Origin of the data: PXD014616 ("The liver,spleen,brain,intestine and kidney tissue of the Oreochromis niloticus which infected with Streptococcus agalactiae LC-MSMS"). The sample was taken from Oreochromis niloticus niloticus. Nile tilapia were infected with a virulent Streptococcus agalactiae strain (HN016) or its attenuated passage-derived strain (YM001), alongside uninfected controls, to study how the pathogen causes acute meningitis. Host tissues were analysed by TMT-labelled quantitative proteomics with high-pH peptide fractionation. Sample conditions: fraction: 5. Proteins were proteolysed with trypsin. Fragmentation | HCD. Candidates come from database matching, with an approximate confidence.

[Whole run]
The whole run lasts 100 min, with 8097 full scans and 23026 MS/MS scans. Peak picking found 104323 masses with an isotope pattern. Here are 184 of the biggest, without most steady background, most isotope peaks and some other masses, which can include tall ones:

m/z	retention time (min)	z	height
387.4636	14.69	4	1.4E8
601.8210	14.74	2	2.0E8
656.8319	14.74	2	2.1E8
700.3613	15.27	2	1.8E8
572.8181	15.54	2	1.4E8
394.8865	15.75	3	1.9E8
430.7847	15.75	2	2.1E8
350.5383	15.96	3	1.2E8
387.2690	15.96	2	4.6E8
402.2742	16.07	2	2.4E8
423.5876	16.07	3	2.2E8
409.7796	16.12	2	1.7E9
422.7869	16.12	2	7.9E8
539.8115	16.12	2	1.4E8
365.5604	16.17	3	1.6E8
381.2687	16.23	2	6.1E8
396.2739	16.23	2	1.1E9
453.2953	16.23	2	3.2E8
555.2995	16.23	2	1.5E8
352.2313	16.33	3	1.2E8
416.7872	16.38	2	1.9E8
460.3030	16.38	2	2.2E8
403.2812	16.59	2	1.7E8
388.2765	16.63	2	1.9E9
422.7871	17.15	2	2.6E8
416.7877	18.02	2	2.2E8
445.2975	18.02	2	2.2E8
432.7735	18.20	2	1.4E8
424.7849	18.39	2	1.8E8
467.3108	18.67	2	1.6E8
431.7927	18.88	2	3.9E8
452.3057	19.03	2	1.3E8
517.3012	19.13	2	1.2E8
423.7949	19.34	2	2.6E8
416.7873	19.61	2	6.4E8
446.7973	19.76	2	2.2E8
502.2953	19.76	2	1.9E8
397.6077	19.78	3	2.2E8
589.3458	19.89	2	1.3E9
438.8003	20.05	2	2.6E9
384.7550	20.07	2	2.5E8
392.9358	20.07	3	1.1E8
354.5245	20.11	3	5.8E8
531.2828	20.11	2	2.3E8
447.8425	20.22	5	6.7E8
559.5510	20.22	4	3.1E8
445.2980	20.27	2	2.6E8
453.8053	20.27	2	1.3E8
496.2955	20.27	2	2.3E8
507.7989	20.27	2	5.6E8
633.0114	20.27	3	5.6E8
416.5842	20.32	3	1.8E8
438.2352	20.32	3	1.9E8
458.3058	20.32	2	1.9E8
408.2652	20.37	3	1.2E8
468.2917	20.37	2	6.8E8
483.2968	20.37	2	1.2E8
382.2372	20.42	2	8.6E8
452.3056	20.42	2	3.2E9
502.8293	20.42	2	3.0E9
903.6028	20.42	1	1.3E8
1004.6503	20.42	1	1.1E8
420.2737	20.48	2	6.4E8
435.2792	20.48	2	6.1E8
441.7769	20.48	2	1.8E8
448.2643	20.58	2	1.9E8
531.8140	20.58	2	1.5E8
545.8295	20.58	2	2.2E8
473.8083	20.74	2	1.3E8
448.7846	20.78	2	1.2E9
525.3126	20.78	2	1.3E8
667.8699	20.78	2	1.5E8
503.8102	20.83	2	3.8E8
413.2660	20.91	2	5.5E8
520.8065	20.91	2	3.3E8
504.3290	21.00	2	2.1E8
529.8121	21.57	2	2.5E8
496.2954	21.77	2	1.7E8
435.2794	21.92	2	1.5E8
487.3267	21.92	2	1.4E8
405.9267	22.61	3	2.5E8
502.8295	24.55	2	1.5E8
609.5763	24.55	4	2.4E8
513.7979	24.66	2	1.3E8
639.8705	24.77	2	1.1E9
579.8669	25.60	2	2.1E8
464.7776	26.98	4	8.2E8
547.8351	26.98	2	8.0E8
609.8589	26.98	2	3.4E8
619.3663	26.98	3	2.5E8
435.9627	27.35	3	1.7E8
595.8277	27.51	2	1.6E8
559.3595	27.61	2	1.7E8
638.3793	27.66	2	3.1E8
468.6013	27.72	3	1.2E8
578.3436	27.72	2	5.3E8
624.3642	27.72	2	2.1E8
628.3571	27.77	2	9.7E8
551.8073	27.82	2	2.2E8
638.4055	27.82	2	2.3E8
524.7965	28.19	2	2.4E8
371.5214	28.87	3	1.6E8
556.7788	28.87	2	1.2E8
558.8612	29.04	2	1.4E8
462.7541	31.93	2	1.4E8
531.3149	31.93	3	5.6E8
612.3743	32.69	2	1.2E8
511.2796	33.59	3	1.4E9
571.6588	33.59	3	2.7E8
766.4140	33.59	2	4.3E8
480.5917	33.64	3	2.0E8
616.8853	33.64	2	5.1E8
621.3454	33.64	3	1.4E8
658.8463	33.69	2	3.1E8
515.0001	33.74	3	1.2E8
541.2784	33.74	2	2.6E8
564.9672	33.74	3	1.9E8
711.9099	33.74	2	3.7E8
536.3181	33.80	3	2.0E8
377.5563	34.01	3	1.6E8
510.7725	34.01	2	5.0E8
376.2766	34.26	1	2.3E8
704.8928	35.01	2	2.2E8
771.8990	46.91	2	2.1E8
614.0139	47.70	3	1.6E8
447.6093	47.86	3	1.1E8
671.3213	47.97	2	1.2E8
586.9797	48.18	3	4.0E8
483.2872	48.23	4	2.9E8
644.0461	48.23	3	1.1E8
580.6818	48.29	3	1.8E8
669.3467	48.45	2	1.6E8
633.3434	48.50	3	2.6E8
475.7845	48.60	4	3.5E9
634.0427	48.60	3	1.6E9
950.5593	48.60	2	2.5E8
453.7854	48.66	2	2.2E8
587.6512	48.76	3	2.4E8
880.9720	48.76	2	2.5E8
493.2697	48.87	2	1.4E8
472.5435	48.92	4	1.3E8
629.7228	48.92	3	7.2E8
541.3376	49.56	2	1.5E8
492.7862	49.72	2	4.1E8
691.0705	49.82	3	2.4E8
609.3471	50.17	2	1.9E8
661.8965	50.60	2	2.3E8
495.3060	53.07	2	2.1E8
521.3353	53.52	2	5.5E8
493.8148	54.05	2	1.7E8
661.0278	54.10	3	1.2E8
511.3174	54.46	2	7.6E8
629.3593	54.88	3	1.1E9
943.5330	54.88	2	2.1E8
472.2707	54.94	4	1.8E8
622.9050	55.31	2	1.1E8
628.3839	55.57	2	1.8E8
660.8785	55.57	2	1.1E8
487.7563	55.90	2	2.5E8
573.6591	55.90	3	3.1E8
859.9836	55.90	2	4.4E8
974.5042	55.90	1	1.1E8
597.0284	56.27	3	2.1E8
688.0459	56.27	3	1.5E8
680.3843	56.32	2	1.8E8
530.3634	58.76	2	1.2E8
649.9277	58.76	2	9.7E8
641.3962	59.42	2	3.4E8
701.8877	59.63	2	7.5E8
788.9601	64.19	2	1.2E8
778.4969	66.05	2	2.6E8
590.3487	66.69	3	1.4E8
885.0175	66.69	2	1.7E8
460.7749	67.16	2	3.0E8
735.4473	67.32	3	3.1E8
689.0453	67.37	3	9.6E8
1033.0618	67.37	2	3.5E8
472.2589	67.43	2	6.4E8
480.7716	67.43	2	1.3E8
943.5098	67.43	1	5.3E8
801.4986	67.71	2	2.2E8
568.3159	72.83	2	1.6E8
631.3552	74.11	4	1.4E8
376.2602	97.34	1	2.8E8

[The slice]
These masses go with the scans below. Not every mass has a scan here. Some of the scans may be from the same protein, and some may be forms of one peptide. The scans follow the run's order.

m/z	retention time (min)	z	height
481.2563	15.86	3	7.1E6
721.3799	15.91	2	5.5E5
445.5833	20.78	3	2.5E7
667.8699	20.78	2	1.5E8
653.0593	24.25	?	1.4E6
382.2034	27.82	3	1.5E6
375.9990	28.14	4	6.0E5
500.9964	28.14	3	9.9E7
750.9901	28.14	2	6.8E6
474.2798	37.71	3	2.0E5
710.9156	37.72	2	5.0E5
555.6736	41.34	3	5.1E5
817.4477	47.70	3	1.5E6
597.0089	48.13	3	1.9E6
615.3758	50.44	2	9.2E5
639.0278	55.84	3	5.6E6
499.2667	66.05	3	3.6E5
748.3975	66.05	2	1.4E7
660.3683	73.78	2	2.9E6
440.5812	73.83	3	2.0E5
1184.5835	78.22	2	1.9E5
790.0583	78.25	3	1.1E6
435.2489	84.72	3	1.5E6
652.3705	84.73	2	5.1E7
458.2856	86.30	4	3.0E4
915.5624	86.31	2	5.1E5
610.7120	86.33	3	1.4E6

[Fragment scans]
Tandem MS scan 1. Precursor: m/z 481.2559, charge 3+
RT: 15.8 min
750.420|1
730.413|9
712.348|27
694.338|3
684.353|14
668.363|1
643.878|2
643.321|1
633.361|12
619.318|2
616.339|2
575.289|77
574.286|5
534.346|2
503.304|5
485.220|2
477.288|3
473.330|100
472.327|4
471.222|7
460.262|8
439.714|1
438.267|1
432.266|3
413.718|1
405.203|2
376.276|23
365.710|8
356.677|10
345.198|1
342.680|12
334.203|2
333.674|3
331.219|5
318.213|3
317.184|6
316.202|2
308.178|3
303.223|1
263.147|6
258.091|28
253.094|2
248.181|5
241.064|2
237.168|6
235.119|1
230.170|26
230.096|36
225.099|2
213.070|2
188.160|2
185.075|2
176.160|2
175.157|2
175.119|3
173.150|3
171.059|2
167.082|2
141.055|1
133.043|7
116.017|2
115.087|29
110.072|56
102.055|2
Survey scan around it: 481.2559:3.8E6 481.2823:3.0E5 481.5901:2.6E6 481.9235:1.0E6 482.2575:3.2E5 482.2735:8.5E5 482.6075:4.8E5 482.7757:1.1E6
Matched peaks: {"376.276": "y1 +K[TMT6plex]", "473.330": "y2 +P", "237.168": "y2++", "633.361": "y3 +C[Carbamidomethyl]", "317.184": "y3++", "730.413": "y4 +P", "365.710": "y4++", "331.219": "b1 +[TMT6plex]-T", "460.262": "b2 +E", "575.289": "b3 +D", "712.348": "b4 +H", "356.677": "b4++", "405.203": "b5++ +P", "485.220": "b6++ +C[Carbamidomethyl]", "616.339": "y3-NH3", "694.338": "b4-H2O", "303.223": "a1", "432.266": "a2", "684.353": "a4", "225.099": "int DH-CO", "230.096": "int PC[Carbamidomethyl]-CO", "235.119": "int HP", "253.094": "int DH", "258.091": "int PC[Carbamidomethyl]", "102.055": "E immonium", "110.072": "H immonium", "133.043": "C(cam) immonium", "230.170": "whole tag"}
Assignment: [TMT6plex]-TEDHPC[Carbamidomethyl]PK[TMT6plex]
Estimated probability: 99%
Alternatives: n/a

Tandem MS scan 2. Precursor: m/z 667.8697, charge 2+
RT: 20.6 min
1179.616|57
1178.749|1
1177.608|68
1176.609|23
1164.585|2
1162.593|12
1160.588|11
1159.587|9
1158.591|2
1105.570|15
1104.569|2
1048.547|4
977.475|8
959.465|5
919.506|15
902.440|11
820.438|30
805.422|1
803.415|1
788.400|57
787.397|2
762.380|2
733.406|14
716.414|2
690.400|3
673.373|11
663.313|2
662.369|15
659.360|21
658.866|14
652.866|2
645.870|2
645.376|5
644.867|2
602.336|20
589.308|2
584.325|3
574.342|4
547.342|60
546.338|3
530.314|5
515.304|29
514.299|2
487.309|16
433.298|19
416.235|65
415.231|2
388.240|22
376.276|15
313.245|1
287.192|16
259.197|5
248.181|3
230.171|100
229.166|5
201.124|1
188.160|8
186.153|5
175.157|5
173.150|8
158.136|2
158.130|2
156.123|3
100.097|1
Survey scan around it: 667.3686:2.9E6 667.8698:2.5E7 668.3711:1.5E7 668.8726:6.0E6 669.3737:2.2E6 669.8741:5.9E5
Matched peaks: {"376.276": "y1 +K[TMT6plex]", "433.298": "y2 +G", "547.342": "y3 +N", "662.369": "y4 +D", "733.406": "y5 +A", "820.438": "y6 +S", "919.506": "y7 +V", "1048.547": "y8 +E", "287.192": "b1 +[TMT6plex]-G", "416.235": "b2 +E", "515.304": "b3 +V", "602.336": "b4 +S", "673.373": "b5 +A", "788.400": "b6 +D", "902.440": "b7 +N", "959.465": "b8 +G", "530.314": "y3-NH3", "803.415": "y6-NH3", "584.325": "b4-H2O", "259.197": "a1", "388.240": "a2", "487.309": "a3", "574.342": "a4", "645.376": "a5", "658.866": "prec-H2O++", "659.360": "prec-NH3++", "230.171": "whole tag"}
Assignment: [TMT6plex]-GEVSADNGK[TMT6plex]
Estimated probability: 99%
Alternatives: n/a

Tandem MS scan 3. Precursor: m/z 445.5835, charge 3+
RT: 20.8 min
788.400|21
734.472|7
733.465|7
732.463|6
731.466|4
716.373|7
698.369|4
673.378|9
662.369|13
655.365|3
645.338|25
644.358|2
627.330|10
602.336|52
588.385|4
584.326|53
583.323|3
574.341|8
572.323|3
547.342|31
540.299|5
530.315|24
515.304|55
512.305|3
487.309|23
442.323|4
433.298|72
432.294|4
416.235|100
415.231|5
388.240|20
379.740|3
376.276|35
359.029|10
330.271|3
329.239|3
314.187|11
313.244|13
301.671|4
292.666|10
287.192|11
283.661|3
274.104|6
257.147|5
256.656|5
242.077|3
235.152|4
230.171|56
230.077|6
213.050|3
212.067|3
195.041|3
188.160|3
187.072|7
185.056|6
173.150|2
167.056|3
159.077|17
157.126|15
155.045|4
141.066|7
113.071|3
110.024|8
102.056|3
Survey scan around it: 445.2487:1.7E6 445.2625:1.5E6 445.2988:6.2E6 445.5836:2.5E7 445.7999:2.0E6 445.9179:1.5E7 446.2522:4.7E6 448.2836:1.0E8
Same neutral mass as scan 2, in a different charge state and at about the same time. Shared peaks include scan 2's b3, b4, b5, b6, y1, y2, y3 and y4.
Matched peaks: {"376.276": "y1 +K[TMT6plex]", "433.298": "y2 +G", "547.342": "y3 +N", "662.369": "y4 +D", "287.192": "b1 +[TMT6plex]-G", "416.235": "b2 +E", "515.304": "b3 +V", "602.336": "b4 +S", "673.378": "b5 +A", "788.400": "b6 +D", "530.315": "y3-NH3", "644.358": "y4-H2O", "645.338": "y4-NH3", "716.373": "y5-NH3", "584.326": "b4-H2O", "655.365": "b5-H2O", "388.240": "a2", "487.309": "a3", "574.341": "a4", "141.066": "int SA-H2O", "159.077": "int SA", "187.072": "int AD", "230.077": "int DN", "274.104": "int SAD", "102.056": "E immonium", "230.171": "whole tag"}
Assignment: [TMT6plex]-GEVSADNGK[TMT6plex]
Estimated probability: 99%
Alternatives: n/a

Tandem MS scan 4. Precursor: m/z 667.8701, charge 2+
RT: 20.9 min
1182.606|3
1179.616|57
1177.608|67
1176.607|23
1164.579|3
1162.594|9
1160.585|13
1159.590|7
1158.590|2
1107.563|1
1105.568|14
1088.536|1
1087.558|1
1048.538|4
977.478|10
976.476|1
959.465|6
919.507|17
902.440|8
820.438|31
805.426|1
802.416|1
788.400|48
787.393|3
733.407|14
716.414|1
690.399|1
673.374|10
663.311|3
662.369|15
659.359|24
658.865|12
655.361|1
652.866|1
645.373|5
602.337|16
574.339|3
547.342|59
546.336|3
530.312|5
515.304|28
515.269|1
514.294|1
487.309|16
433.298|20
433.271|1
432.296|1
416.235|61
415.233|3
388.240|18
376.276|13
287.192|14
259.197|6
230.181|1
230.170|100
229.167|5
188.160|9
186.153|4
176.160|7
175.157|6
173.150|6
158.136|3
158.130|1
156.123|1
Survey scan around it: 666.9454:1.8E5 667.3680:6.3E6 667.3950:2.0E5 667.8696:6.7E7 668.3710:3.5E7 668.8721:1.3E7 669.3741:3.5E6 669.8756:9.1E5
The same precursor as scan 2 and at about the same time. The peaks in common include that scan's b8, y1, y2, y3, y4, y5, y6 and y7.
Matched peaks: {"376.276": "y1 +K[TMT6plex]", "433.298": "y2 +G", "547.342": "y3 +N", "662.369": "y4 +D", "733.407": "y5 +A", "820.438": "y6 +S", "919.507": "y7 +V", "287.192": "b1 +[TMT6plex]-G", "416.235": "b2 +E", "515.304": "b3 +V", "602.337": "b4 +S", "673.374": "b5 +A", "788.400": "b6 +D", "902.440": "b7 +N", "959.465": "b8 +G", "530.312": "y3-NH3", "655.361": "b5-H2O", "259.197": "a1", "388.240": "a2", "487.309": "a3", "574.339": "a4", "658.865": "prec-H2O++", "659.359": "prec-NH3++", "230.170": "whole tag"}
Assignment: [TMT6plex]-GEVSADNGK[TMT6plex]
Estimated probability: 99%
Alternatives: n/a

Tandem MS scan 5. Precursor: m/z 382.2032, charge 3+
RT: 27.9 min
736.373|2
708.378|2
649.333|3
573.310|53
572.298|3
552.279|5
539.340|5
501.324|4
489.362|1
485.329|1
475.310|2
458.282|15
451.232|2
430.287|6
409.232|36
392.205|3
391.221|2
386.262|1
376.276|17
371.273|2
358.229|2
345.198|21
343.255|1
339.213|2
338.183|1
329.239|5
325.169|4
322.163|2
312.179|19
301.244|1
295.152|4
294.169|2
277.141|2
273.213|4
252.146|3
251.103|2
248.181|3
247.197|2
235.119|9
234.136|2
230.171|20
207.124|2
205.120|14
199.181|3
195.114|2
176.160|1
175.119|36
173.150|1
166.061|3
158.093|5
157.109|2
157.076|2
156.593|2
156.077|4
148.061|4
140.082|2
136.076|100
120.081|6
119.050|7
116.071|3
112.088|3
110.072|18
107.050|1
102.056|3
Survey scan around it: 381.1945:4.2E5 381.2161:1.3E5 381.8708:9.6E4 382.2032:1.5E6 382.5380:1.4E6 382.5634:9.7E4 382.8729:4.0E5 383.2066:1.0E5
Matched peaks: {"175.119": "y1 +R", "312.179": "y2 +H", "156.593": "y2++", "409.232": "y3 +P", "205.120": "y3++", "572.298": "y4 +Y", "345.198": "b1 +[TMT6plex]-D", "458.282": "b2 +L", "573.310": "b3 +D", "736.373": "b4 +Y", "157.109": "y1-H2O", "158.093": "y1-NH3", "294.169": "y2-H2O", "295.152": "y2-NH3", "391.221": "y3-H2O", "392.205": "y3-NH3", "430.287": "a2", "708.378": "a4", "207.124": "int PH-CO", "235.119": "int PH", "110.072": "H immonium", "112.088": "R-NH3 immonium", "136.076": "Y immonium", "230.171": "whole tag"}
Assignment: [TMT6plex]-DLDYPHR
Estimated probability: 99%
Alternatives: n/a

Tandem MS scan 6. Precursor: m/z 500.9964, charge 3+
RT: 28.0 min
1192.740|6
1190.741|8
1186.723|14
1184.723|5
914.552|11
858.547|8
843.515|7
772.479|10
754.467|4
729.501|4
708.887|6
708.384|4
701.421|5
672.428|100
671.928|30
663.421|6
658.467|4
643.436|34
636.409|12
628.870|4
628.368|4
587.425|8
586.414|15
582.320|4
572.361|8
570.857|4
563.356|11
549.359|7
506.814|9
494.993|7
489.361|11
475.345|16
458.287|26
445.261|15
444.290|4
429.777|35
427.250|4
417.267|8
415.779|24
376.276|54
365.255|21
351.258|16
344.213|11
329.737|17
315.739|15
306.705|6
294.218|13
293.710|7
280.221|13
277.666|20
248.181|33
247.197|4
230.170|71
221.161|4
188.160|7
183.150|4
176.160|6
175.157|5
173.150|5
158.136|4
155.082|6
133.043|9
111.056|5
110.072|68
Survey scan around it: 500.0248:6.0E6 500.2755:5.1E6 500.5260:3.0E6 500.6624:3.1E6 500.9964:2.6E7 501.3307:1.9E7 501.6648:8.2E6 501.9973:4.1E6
Matched peaks: {"376.276": "y1 +K[TMT6plex]", "489.361": "y2 +L", "586.414": "y3 +P", "293.710": "y3++", "643.436": "y4 +G", "772.479": "y5 +E", "843.515": "y6 +A", "914.552": "y7 +A", "587.425": "b1 +[TMT6plex]-K[TMT6plex]", "294.218": "b1++", "658.467": "b2 +A", "329.737": "b2++", "729.501": "b3 +A", "365.255": "b3++", "858.547": "b4 +E", "429.777": "b4++", "458.287": "b5++ +G", "506.814": "b6++ +P", "563.356": "b7++ +L", "754.467": "y5-H2O", "494.993": "prec-H2O+++", "230.170": "whole tag"}
Assignment: [TMT6plex]-K[TMT6plex]AAEGPLK[TMT6plex]
Estimated probability: 99%
Alternatives: n/a

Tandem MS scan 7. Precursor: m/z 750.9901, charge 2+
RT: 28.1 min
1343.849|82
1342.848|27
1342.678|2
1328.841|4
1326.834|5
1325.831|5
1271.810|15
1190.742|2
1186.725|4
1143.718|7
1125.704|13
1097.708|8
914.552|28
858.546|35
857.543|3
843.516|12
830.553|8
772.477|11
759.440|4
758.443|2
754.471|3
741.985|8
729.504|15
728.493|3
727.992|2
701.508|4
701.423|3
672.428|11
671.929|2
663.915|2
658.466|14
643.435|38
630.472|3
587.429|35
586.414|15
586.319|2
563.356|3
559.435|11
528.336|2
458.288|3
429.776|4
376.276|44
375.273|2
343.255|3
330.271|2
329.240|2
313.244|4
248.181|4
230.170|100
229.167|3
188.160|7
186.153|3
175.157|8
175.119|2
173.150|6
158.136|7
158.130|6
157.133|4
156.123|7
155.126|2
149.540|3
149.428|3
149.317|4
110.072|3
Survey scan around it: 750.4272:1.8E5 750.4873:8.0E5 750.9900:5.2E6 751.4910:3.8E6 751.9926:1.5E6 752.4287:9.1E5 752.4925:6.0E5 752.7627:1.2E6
The same neutral mass as scan 6, at another charge and at about the same time. The peaks in common include that scan's b5++, b7++, y1, y3, y4, y5, y6 and y7.
Matched peaks: {"376.276": "y1 +K[TMT6plex]", "586.414": "y3 +PL", "643.435": "y4 +G", "772.477": "y5 +E", "843.516": "y6 +A", "914.552": "y7 +A", "587.429": "b1 +[TMT6plex]-K[TMT6plex]", "658.466": "b2 +A", "729.504": "b3 +A", "858.546": "b4 +E", "429.776": "b4++", "458.288": "b5++ +G", "1125.704": "b7 +PL", "563.356": "b7++", "754.471": "y5-H2O", "559.435": "a1", "630.472": "a2", "701.508": "a3", "830.553": "a4", "1097.708": "a7", "741.985": "prec-H2O++", "230.170": "whole tag"}
Assignment: [TMT6plex]-K[TMT6plex]AAEGPLK[TMT6plex]
Estimated probability: 99%
Alternatives: n/a

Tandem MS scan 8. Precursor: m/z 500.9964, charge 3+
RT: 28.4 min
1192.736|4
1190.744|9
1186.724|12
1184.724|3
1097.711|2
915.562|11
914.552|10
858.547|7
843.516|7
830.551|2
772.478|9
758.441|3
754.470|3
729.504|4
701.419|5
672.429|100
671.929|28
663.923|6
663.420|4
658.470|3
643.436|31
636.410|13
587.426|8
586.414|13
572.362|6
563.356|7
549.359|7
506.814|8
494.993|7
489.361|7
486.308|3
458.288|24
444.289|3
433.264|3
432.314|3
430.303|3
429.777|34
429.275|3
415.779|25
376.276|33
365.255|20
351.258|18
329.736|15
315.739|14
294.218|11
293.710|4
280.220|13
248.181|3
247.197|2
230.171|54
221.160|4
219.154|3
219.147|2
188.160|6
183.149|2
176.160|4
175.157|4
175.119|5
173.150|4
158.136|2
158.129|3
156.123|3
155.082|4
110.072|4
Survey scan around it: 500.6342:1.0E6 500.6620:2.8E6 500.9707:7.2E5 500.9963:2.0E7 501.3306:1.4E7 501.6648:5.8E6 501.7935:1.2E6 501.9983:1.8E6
Same precursor as scan 6 and at about the same time. The peaks in common include that scan's y1, y2, y3, y3++, y4, y5, y6 and y7.
Matched peaks: {"376.276": "y1 +K[TMT6plex]", "489.361": "y2 +L", "586.414": "y3 +P", "293.710": "y3++", "643.436": "y4 +G", "772.478": "y5 +E", "843.516": "y6 +A", "914.552": "y7 +A", "587.426": "b1 +[TMT6plex]-K[TMT6plex]", "294.218": "b1++", "658.470": "b2 +A", "329.736": "b2++", "729.504": "b3 +A", "365.255": "b3++", "858.547": "b4 +E", "429.777": "b4++", "915.562": "b5 +G", "458.288": "b5++", "506.814": "b6++ +P", "563.356": "b7++ +L", "754.470": "y5-H2O", "830.551": "a4", "494.993": "prec-H2O+++", "155.082": "int GP", "230.171": "whole tag"}
Assignment: [TMT6plex]-K[TMT6plex]AAEGPLK[TMT6plex]
Estimated probability: 99%
Alternatives: n/a

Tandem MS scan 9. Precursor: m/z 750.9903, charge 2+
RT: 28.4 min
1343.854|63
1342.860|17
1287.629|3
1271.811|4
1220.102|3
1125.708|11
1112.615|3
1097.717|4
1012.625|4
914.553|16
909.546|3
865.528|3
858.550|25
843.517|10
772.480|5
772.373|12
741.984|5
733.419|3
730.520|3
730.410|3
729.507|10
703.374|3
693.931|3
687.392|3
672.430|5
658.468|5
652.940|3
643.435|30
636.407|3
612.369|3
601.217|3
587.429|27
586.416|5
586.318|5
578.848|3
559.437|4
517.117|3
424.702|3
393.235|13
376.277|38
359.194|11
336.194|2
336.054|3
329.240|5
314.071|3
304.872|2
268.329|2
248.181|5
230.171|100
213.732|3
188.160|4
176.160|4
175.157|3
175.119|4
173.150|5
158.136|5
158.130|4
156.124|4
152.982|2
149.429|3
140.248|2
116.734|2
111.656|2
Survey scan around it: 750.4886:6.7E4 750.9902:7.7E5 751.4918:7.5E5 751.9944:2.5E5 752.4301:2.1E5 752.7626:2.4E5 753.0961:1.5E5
Same precursor as scan 7 and at about the same time. The peaks in common include that scan's b4, b7, y1, y3, y4, y5, y6 and y7.
Matched peaks: {"376.277": "y1 +K[TMT6plex]", "586.416": "y3 +PL", "643.435": "y4 +G", "772.480": "y5 +E", "843.517": "y6 +A", "914.553": "y7 +A", "587.429": "b1 +[TMT6plex]-K[TMT6plex]", "658.468": "b2 +A", "729.507": "b3 +A", "858.550": "b4 +E", "1012.625": "b6 +GP", "1125.708": "b7 +L", "559.437": "a1", "1097.717": "a7", "741.984": "prec-H2O++", "230.171": "whole tag"}
Assignment: [TMT6plex]-K[TMT6plex]AAEGPLK[TMT6plex]
Estimated probability: 99%
Alternatives: n/a

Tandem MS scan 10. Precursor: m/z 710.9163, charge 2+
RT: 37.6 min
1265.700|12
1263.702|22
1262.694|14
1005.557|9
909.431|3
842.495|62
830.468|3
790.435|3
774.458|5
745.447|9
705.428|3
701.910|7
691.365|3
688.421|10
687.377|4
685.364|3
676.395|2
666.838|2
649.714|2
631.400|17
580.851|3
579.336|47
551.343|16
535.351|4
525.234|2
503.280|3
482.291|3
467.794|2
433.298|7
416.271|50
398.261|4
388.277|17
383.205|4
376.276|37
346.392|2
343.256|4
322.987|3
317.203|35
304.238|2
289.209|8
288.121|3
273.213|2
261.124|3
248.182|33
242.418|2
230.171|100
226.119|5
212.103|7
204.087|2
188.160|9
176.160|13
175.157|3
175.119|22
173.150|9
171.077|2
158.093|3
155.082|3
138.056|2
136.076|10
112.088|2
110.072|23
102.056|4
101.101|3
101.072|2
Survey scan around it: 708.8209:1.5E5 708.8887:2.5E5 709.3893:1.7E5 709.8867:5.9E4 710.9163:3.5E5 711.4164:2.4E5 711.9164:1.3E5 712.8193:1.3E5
Matched peaks: {"376.276": "y1 +K[TMT6plex]", "631.400": "y4 +PGT", "688.421": "y5 +G", "745.447": "y6 +G", "842.495": "y7 +P", "1005.557": "y8 +Y", "503.280": "y8++", "317.203": "b1 +[TMT6plex]-S", "416.271": "b2 +V", "579.336": "b3 +Y", "676.395": "b4 +P", "790.435": "b6 +GG", "398.261": "b2-H2O", "289.209": "a1", "388.277": "a2", "551.343": "a3", "701.910": "prec-H2O++", "155.082": "int PG", "212.103": "int PGG", "261.124": "int YP", "136.076": "Y immonium", "230.171": "whole tag"}
Assignment: [TMT6plex]-SVYPGGPGTK[TMT6plex]
Estimated probability: 98%
Alternatives: n/a

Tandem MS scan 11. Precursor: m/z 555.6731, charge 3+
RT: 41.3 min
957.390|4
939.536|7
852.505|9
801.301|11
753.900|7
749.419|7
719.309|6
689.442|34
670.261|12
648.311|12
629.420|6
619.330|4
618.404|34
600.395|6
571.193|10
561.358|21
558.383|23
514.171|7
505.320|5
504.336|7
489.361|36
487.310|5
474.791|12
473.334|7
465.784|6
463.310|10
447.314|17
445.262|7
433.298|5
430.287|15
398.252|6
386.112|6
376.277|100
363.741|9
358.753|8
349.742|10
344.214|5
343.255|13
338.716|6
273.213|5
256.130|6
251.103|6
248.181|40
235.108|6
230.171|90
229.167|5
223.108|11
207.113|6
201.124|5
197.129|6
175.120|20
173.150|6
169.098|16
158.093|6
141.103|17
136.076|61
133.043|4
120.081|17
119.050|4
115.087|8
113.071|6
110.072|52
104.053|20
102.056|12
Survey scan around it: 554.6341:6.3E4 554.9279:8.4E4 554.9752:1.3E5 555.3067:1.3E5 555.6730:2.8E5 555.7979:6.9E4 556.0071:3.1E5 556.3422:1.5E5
Matched peaks: {"376.277": "y1 +K[TMT6plex]", "489.361": "y2 +I", "618.404": "y3 +E", "689.442": "y4 +A", "852.505": "y5 +Y", "939.536": "y6 +S", "201.124": "b2 +LS", "558.383": "b3 +K[TMT6plex]", "363.741": "b5++ +PA", "600.395": "y3-H2O", "398.252": "b6-H2O++", "256.130": "int PAS", "102.056": "E immonium", "136.076": "Y immonium", "230.171": "whole tag"}
Assignment: LSK[TMT6plex]PASYAEIK[TMT6plex]
Estimated probability: 99%
Alternatives: n/a

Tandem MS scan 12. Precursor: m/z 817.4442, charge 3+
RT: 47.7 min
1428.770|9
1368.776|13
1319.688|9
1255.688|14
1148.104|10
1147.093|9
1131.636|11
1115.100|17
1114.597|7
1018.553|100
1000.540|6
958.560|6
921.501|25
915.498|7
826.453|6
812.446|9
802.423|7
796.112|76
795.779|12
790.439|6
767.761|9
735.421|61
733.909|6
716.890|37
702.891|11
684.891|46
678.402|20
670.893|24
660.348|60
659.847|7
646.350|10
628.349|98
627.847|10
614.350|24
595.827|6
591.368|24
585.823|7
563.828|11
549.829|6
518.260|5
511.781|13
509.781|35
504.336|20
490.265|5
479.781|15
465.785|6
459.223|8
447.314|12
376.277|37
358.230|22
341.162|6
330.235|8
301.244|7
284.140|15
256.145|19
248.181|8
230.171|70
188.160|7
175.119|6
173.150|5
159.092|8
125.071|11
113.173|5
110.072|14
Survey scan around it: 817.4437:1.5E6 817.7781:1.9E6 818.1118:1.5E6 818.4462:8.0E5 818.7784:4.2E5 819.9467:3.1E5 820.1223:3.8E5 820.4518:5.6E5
Matched peaks: {"376.277": "y1 +K[TMT6plex]", "447.314": "y2 +A", "504.336": "y3 +G", "591.368": "y4 +S", "678.402": "y5 +S", "735.421": "y6 +G", "921.501": "y7 +W", "1018.553": "y8 +P", "509.781": "y8++", "1131.636": "y9 +I", "1428.770": "y12 +PAE", "358.230": "b1 +[TMT6plex]-Q", "518.260": "b2 +C[Carbamidomethyl]", "511.781": "b4++ +M[Oxidation]K[TMT6plex]", "595.827": "b6++ +PA", "1319.688": "b7 +E", "660.348": "b7++", "716.890": "b8++ +I", "1000.540": "y8-H2O", "958.560": "b4-CH4SO", "1255.688": "b7-CH4SO", "1368.776": "b8-CH4SO", "330.235": "a1", "490.265": "a2", "796.112": "prec-CH4SO+++", "256.145": "int PW-CO", "284.140": "int PW", "341.162": "int PWG", "159.092": "W immonium", "230.171": "whole tag"}
Assignment: [TMT6plex]-QC[Carbamidomethyl]M[Oxidation]K[TMT6plex]PAEIPWGSSGAK[TMT6plex]
Estimated probability: 99%
Alternatives: n/a

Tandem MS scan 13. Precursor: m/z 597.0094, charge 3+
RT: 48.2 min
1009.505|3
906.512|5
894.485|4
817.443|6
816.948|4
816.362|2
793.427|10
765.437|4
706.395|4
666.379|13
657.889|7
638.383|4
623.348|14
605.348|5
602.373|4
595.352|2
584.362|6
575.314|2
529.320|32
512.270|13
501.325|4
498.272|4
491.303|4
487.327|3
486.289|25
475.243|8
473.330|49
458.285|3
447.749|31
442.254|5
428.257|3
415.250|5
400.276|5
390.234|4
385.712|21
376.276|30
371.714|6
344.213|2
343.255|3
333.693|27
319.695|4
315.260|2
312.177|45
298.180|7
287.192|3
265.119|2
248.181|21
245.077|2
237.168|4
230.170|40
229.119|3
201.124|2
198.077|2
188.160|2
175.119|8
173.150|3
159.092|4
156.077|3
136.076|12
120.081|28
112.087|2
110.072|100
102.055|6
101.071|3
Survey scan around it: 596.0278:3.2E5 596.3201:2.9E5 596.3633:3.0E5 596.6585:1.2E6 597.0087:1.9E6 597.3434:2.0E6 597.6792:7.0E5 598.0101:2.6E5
Matched peaks: {"376.276": "y1 +K[TMT6plex]", "491.303": "y2 +D", "605.348": "y3 +N", "706.395": "y4 +T", "793.427": "y5 +S", "906.512": "y6 +L", "344.213": "b1 +[TMT6plex]-N", "415.250": "b2 +A", "486.289": "b3 +A", "623.348": "b4 +H", "312.177": "b4++", "385.712": "b5++ +F", "442.254": "b6++ +L", "595.352": "a4", "201.124": "int LS", "110.072": "H immonium", "120.081": "F immonium", "230.170": "whole tag"}
Assignment: [TMT6plex]-NAAHFLLSTNDK[TMT6plex]
Estimated probability: 99%
Alternatives: n/a

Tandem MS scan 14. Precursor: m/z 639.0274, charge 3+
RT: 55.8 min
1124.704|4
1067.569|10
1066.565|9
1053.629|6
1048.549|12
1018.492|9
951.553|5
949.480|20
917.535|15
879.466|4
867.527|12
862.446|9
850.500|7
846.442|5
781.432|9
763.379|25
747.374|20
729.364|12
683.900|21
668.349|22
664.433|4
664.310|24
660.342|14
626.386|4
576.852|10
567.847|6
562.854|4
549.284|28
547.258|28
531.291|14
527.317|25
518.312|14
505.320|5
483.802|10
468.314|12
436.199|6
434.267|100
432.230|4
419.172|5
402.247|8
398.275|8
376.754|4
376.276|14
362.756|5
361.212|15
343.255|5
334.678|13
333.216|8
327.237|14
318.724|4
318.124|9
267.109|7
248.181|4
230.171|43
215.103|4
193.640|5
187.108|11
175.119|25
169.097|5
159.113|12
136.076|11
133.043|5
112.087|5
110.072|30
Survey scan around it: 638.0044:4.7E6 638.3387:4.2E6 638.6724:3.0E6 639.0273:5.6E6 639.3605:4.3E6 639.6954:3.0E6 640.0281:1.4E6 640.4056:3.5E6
Matched peaks: {"175.119": "y1 +R", "436.199": "y3 +TC[Carbamidomethyl]", "549.284": "y4 +L", "664.310": "y5 +D", "763.379": "y6 +V", "862.446": "y7 +V", "949.480": "y8 +S", "1048.549": "y9 +V", "193.640": "b1++ +[TMT6plex]-R", "376.754": "b5++", "867.527": "b6 +D", "434.267": "b6++", "483.802": "b7++ +V", "1053.629": "b8 +S", "527.317": "b8++", "576.852": "b9++ +V", "626.386": "b10++ +V", "683.900": "b11++ +D", "318.124": "y2-NH3", "419.172": "y3-NH3", "468.314": "b2-NH3", "664.433": "b4-NH3", "850.500": "b6-NH3", "518.312": "b8-H2O++", "567.847": "b9-H2O++", "159.113": "int VS-CO", "169.097": "int VS-H2O", "187.108": "int VS", "215.103": "int DV", "112.087": "R-NH3 immonium", "133.043": "C(cam) immonium", "230.171": "whole tag"}
Assignment: [TMT6plex]-RVPVADVSVVDLTC[Carbamidomethyl]R
Estimated probability: 99%
Alternatives: n/a

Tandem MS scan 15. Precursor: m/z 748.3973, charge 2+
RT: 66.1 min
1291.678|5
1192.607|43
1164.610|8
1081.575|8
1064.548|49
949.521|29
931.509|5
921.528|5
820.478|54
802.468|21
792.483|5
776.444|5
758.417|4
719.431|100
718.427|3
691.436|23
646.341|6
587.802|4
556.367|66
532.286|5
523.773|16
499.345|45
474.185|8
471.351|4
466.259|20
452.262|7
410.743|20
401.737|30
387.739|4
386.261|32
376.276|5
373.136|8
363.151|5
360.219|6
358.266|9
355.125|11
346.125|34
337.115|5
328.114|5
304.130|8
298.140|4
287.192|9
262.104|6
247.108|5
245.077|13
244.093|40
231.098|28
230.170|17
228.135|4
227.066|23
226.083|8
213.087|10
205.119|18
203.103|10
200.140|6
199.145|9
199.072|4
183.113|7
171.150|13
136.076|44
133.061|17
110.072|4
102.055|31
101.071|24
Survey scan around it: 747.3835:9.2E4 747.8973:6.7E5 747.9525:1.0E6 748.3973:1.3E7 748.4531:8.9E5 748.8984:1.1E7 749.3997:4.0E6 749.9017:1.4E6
Matched peaks: {"205.119": "y2 +VS", "287.192": "b1 +[TMT6plex]-G", "386.261": "b2 +V", "499.345": "b3 +L", "556.367": "b4 +G", "719.431": "b5 +Y", "820.478": "b6 +T", "949.521": "b7 +E", "1064.548": "b8 +D", "1192.607": "b9 +Q", "1291.678": "b10 +V", "802.468": "b6-H2O", "931.509": "b7-H2O", "358.266": "a2", "471.351": "a3", "691.436": "a5", "792.483": "a6", "921.528": "a7", "1164.610": "a9", "171.150": "int VV-CO", "199.145": "int VV", "200.140": "int QV-CO", "203.103": "int TE-CO", "213.087": "int TE-H2O", "227.066": "int ED-H2O", "228.135": "int QV", "231.098": "int TE", "244.093": "int DQ", "245.077": "int ED", "328.114": "int TED-H2O", "346.125": "int TED", "355.125": "int EDQ-H2O", "373.136": "int EDQ", "474.185": "int TEDQ", "101.071": "Q immonium", "102.055": "E immonium", "136.076": "Y immonium", "230.170": "whole tag"}
Assignment: [TMT6plex]-GVLGYTEDQVVS
Estimated probability: 99%
Alternatives: n/a

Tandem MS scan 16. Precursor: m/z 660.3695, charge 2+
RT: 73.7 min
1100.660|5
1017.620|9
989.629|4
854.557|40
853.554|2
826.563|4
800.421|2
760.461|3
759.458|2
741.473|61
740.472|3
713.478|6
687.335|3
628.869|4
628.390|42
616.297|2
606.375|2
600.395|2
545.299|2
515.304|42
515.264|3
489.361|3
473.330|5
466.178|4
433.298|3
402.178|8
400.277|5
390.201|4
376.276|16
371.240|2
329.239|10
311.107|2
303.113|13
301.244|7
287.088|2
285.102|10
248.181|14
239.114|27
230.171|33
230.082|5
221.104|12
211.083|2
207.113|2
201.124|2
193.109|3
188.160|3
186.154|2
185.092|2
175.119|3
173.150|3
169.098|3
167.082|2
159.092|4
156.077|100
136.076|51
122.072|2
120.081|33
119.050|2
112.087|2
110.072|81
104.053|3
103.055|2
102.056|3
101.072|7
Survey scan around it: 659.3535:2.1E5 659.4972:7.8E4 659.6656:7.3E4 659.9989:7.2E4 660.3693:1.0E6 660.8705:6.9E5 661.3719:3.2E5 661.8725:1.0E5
Matched peaks: {"156.077": "y1 +H", "303.113": "y2 +M[Oxidation]", "466.178": "y3 +Y", "329.239": "b1 +[TMT6plex]-V", "400.277": "b2 +A", "515.304": "b3 +D", "628.390": "b4 +L", "741.473": "b5 +L", "854.557": "b6 +L", "1017.620": "b7 +Y", "239.114": "y2-CH4SO", "285.102": "y2-H2O", "402.178": "y3-CH4SO", "515.264": "y4-CH4SO", "1100.660": "b8-CH4SO", "301.244": "a1", "600.395": "a4", "713.478": "a5", "826.563": "a6", "989.629": "a7", "311.107": "int YM[Oxidation]", "104.053": "M immonium", "110.072": "H immonium", "136.076": "Y immonium", "230.171": "whole tag"}
Assignment: [TMT6plex]-VADLLLYM[Oxidation]H
Estimated probability: 99%
Alternatives: n/a

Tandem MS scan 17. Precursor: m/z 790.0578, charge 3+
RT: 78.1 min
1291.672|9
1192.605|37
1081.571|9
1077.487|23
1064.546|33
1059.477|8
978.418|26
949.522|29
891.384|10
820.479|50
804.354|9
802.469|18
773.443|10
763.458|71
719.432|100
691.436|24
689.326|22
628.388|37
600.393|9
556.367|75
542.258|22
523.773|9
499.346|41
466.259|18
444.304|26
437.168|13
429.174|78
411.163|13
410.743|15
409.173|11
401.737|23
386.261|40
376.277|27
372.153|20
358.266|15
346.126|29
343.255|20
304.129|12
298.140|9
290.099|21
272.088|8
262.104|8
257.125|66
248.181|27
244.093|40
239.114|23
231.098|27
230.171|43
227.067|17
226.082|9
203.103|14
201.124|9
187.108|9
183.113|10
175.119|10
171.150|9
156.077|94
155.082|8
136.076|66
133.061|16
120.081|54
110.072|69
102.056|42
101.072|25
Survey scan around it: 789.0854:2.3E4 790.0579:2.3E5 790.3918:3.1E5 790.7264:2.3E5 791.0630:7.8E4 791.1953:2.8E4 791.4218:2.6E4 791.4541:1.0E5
Relative to scan 15, the neutral mass is about 872.37 Da heavier. Recurring here: that scan's b3, b4, b5, b6, b7, b8, b9 and b10. Moved by the same mass: scan 15's y2 to 1077.487 (y10 here).
Matched peaks: {"156.077": "y1 +H", "257.125": "y2 +T", "372.153": "y3 +D", "429.174": "y4 +G", "542.258": "y5 +I", "689.326": "y6 +F", "804.354": "y7 +D", "891.384": "y8 +S", "978.418": "y9 +S", "1077.487": "y10 +V", "386.261": "b2 +[TMT6plex]-GV", "499.346": "b3 +L", "556.367": "b4 +G", "719.432": "b5 +Y", "820.479": "b6 +T", "949.522": "b7 +E", "1064.546": "b8 +D", "1192.605": "b9 +Q", "1291.672": "b10 +V", "239.114": "y2-H2O", "411.163": "y4-H2O", "1059.477": "y10-H2O", "802.469": "b6-H2O", "358.266": "a2", "691.436": "a5", "187.108": "int VS", "203.103": "int TE-CO", "231.098": "int TE", "244.093": "int DQ", "272.088": "int SSD-H2O", "290.099": "int SSD", "346.126": "int TED", "437.168": "int SSDF", "101.072": "Q immonium", "102.056": "E immonium", "110.072": "H immonium", "120.081": "F immonium", "136.076": "Y immonium", "230.171": "whole tag"}
Assignment: [TMT6plex]-GVLGYTEDQVVSSDFIGDTH
Estimated probability: 99%
Alternatives: n/a

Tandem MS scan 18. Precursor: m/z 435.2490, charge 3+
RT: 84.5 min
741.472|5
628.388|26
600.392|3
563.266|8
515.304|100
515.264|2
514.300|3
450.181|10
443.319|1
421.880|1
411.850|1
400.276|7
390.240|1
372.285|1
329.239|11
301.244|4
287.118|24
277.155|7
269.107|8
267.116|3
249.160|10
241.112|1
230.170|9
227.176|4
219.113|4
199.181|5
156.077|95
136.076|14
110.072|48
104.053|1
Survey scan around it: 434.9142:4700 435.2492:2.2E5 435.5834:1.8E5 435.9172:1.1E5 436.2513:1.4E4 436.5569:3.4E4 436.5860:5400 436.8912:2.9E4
Against scan 16, the neutral mass is about 16.00 Da lighter. The peaks in common include that scan's b1, b2, b3, b4, b5 and y1. Shifted by that mass: that scan's y2 to 287.118, y3 to 450.181.
Matched peaks: {"156.077": "y1 +H", "287.118": "y2 +M", "450.181": "y3 +Y", "563.266": "y4 +L", "329.239": "b1 +[TMT6plex]-V", "400.276": "b2 +A", "515.304": "b3 +D", "628.388": "b4 +L", "741.472": "b5 +L", "269.107": "y2-H2O", "301.244": "a1", "372.285": "a2", "600.392": "a4", "199.181": "int LL-CO", "227.176": "int LL", "249.160": "int LY-CO", "277.155": "int LY", "390.240": "int LLY", "104.053": "M immonium", "110.072": "H immonium", "136.076": "Y immonium", "230.170": "whole tag"}
Assignment: [TMT6plex]-VADLLLYMH
Estimated probability: 99%
Alternatives: n/a

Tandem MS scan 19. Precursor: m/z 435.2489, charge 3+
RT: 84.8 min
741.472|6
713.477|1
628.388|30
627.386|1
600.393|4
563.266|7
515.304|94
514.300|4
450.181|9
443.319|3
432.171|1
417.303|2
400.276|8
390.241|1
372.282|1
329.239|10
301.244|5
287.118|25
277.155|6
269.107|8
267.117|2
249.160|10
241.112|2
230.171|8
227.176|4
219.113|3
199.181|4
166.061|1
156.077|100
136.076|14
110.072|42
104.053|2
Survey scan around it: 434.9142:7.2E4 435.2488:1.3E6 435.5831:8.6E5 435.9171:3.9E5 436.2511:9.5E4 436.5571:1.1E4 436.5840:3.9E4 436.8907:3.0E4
The same precursor as scan 18 and at about the same time. The peaks in common include that scan's b2, b3, b4, b5, y1, y2, y3 and y4.
Matched peaks: {"156.077": "y1 +H", "287.118": "y2 +M", "450.181": "y3 +Y", "563.266": "y4 +L", "329.239": "b1 +[TMT6plex]-V", "400.276": "b2 +A", "515.304": "b3 +D", "628.388": "b4 +L", "741.472": "b5 +L", "269.107": "y2-H2O", "432.171": "y3-H2O", "301.244": "a1", "372.282": "a2", "600.393": "a4", "713.477": "a5", "199.181": "int LL-CO", "227.176": "int LL", "249.160": "int LY-CO", "277.155": "int LY", "390.241": "int LLY", "104.053": "M immonium", "110.072": "H immonium", "136.076": "Y immonium", "230.171": "whole tag"}
Assignment: [TMT6plex]-VADLLLYMH
Estimated probability: 99%
Alternatives: n/a

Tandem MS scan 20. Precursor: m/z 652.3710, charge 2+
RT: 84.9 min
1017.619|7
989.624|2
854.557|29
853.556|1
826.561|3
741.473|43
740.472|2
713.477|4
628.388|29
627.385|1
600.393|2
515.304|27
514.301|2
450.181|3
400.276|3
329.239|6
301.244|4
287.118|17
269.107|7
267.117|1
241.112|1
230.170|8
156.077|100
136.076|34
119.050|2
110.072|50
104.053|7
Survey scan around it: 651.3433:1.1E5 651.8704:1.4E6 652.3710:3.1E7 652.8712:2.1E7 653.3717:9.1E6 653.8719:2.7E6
The same neutral mass as scan 18, at another charge and at about the same time. Shared peaks include that scan's b1, b2, b3, b4, b5, y1, y2 and y3.
Matched peaks: {"156.077": "y1 +H", "287.118": "y2 +M", "450.181": "y3 +Y", "329.239": "b1 +[TMT6plex]-V", "400.276": "b2 +A", "515.304": "b3 +D", "628.388": "b4 +L", "741.473": "b5 +L", "854.557": "b6 +L", "1017.619": "b7 +Y", "269.107": "y2-H2O", "301.244": "a1", "600.393": "a4", "713.477": "a5", "826.561": "a6", "989.624": "a7", "104.053": "M immonium", "110.072": "H immonium", "136.076": "Y immonium", "230.170": "whole tag"}
Assignment: [TMT6plex]-VADLLLYMH
Estimated probability: 99%
Alternatives: n/a

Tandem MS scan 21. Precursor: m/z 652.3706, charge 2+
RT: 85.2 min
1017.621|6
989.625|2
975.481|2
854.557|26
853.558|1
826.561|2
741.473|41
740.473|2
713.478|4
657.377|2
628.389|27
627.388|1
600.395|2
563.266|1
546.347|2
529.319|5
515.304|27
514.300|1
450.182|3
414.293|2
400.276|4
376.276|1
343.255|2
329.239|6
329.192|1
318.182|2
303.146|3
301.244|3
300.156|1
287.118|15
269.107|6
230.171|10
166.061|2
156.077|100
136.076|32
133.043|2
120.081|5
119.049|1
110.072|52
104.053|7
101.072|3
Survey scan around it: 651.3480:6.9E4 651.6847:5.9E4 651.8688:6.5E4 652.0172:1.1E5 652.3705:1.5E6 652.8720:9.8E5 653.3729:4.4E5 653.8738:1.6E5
Same precursor as scan 20 and at about the same time. Recurring here: scan 20's b3, b4, b5, b6, b7, y1, y2 and y3.
Matched peaks: {"156.077": "y1 +H", "287.118": "y2 +M", "450.182": "y3 +Y", "563.266": "y4 +L", "329.239": "b1 +[TMT6plex]-V", "400.276": "b2 +A", "515.304": "b3 +D", "628.389": "b4 +L", "741.473": "b5 +L", "854.557": "b6 +L", "1017.621": "b7 +Y", "269.107": "y2-H2O", "301.244": "a1", "600.395": "a4", "713.478": "a5", "826.561": "a6", "989.625": "a7", "300.156": "int ADL", "104.053": "M immonium", "110.072": "H immonium", "136.076": "Y immonium", "230.171": "whole tag"}
Assignment: [TMT6plex]-VADLLLYMH
Estimated probability: 99%
Alternatives: n/a

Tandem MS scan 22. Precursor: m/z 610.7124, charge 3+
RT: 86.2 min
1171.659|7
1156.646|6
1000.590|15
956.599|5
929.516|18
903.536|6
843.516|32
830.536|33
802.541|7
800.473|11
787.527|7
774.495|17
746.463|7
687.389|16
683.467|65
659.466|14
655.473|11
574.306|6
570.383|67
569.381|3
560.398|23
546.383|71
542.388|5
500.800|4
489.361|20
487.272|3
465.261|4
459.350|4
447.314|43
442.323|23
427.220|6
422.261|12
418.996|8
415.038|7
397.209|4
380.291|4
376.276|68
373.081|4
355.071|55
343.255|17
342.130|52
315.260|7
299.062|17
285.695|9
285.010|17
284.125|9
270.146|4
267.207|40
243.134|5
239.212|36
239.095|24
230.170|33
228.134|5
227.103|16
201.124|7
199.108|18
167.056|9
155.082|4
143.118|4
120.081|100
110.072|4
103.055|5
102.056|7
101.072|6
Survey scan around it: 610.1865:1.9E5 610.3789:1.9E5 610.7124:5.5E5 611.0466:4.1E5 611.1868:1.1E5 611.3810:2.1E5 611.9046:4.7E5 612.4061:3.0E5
Matched peaks: {"376.276": "y1 +K[TMT6plex]", "489.361": "y2 +L", "546.383": "y3 +G", "659.466": "y4 +I", "774.495": "y5 +D", "903.536": "y6 +E", "1000.590": "y7 +P", "500.800": "y7++", "343.255": "b1 +[TMT6plex]-L", "442.323": "b2 +V", "570.383": "b3 +Q", "683.467": "b4 +L", "830.536": "b5 +F", "1171.659": "b8 +PED", "315.260": "a1", "542.388": "a3", "655.473": "a4", "802.541": "a5", "199.108": "int PE-CO", "227.103": "int PE", "228.134": "int VQ", "342.130": "int PED", "101.072": "Q immonium", "102.056": "E immonium", "120.081": "F immonium", "230.170": "whole tag"}
Assignment: [TMT6plex]-LVQLFPEDIGLK[TMT6plex]
Estimated probability: 99%
Alternatives: n/a

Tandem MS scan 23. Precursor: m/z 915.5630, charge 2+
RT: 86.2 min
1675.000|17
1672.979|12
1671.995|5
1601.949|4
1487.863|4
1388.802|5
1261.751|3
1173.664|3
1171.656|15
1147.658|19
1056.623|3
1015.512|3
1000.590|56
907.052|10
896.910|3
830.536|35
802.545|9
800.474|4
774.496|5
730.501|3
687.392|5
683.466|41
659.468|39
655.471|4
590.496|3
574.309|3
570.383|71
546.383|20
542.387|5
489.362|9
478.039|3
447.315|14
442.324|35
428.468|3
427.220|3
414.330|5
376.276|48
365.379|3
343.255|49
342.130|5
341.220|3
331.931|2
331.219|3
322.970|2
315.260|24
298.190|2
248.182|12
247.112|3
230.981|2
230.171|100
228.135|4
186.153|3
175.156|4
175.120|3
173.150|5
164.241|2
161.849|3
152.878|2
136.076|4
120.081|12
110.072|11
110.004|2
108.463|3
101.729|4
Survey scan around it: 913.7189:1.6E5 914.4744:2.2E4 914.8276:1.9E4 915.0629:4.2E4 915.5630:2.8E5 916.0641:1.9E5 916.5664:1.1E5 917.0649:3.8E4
The same neutral mass as scan 22, at another charge and at about the same time. The peaks in common include that scan's b5, b8, y1, y2, y3, y4, y5 and y7.
Matched peaks: {"376.276": "y1 +K[TMT6plex]", "489.362": "y2 +L", "546.383": "y3 +G", "659.468": "y4 +I", "774.496": "y5 +D", "1000.590": "y7 +PE", "1147.658": "y8 +F", "1388.802": "y10 +QL", "1487.863": "y11 +V", "343.255": "b1 +[TMT6plex]-L", "442.324": "b2 +V", "570.383": "b3 +Q", "683.466": "b4 +L", "830.536": "b5 +F", "1056.623": "b7 +PE", "1171.656": "b8 +D", "315.260": "a1", "414.330": "a2", "542.387": "a3", "655.471": "a4", "802.545": "a5", "907.052": "prec-NH3++", "228.135": "int VQ", "341.220": "int VQL", "342.130": "int PED", "120.081": "F immonium", "230.171": "whole tag"}
Assignment: [TMT6plex]-LVQLFPEDIGLK[TMT6plex]
Estimated probability: 99%
Alternatives: n/a

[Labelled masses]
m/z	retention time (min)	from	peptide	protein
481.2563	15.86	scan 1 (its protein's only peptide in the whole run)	[TMT6plex]-TEDHPC[Carbamidomethyl]PK[TMT6plex]	POLR2I (rests on one peptide)
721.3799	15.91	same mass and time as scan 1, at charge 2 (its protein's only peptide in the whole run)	[TMT6plex]-TEDHPC[Carbamidomethyl]PK[TMT6plex]	POLR2I (rests on one peptide)
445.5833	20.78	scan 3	[TMT6plex]-GEVSADNGK[TMT6plex]	GAPDHS
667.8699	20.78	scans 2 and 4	[TMT6plex]-GEVSADNGK[TMT6plex]	GAPDHS
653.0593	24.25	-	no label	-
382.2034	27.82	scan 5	[TMT6plex]-DLDYPHR	AFDN
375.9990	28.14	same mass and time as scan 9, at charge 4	[TMT6plex]-K[TMT6plex]AAEGPLK[TMT6plex]	GAPDHS
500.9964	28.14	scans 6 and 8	[TMT6plex]-K[TMT6plex]AAEGPLK[TMT6plex]	GAPDHS
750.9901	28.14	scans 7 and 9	[TMT6plex]-K[TMT6plex]AAEGPLK[TMT6plex]	GAPDHS
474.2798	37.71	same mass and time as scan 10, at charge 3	[TMT6plex]-SVYPGGPGTK[TMT6plex]	AFDN
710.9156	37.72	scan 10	[TMT6plex]-SVYPGGPGTK[TMT6plex]	AFDN
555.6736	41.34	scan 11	LSK[TMT6plex]PASYAEIK[TMT6plex]	GAPDHS
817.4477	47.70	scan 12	[TMT6plex]-QC[Carbamidomethyl]M[Oxidation]K[TMT6plex]PAEIPWGSSGAK[TMT6plex]	GAPDHS
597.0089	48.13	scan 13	[TMT6plex]-NAAHFLLSTNDK[TMT6plex]	PPP2R2D
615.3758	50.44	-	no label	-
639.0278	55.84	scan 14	[TMT6plex]-RVPVADVSVVDLTC[Carbamidomethyl]R	GAPDHS
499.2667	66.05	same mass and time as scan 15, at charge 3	[TMT6plex]-GVLGYTEDQVVS	GAPDHS
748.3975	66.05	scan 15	[TMT6plex]-GVLGYTEDQVVS	GAPDHS
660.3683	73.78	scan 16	[TMT6plex]-VADLLLYM[Oxidation]H	GAPDHS
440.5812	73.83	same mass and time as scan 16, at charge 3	[TMT6plex]-VADLLLYM[Oxidation]H	GAPDHS
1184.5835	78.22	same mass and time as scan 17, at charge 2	[TMT6plex]-GVLGYTEDQVVSSDFIGDTH	GAPDHS
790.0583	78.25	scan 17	[TMT6plex]-GVLGYTEDQVVSSDFIGDTH	GAPDHS
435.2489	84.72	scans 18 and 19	[TMT6plex]-VADLLLYMH	GAPDHS
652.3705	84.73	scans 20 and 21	[TMT6plex]-VADLLLYMH	GAPDHS
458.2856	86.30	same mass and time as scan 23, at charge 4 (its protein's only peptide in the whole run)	[TMT6plex]-LVQLFPEDIGLK[TMT6plex]	ASPH (rests on one peptide)
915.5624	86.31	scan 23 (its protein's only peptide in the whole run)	[TMT6plex]-LVQLFPEDIGLK[TMT6plex]	ASPH (rests on one peptide)
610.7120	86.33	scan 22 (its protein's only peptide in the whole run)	[TMT6plex]-LVQLFPEDIGLK[TMT6plex]	ASPH (rests on one peptide)

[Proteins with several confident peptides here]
- Scans 2, 3, 4, 6, 7, 8, 9, 11, 12, 14, 15, 16, 17, 18, 19, 20 and 21: 8 peptides of Glyceraldehyde-3-phosphate dehydrogenase (GAPDHS, A0A669F4W8). These scans cover residues 97-105, 117-132, 274-299, 304-331 and 364-372 of its 375 residues.
- Scans 5 and 10: 2 peptides of Afadin, adherens junction formation factor (AFDN, A0A669BGQ3). These scans cover residues 1187-1196 and 1305-1311 of its 1920 residues.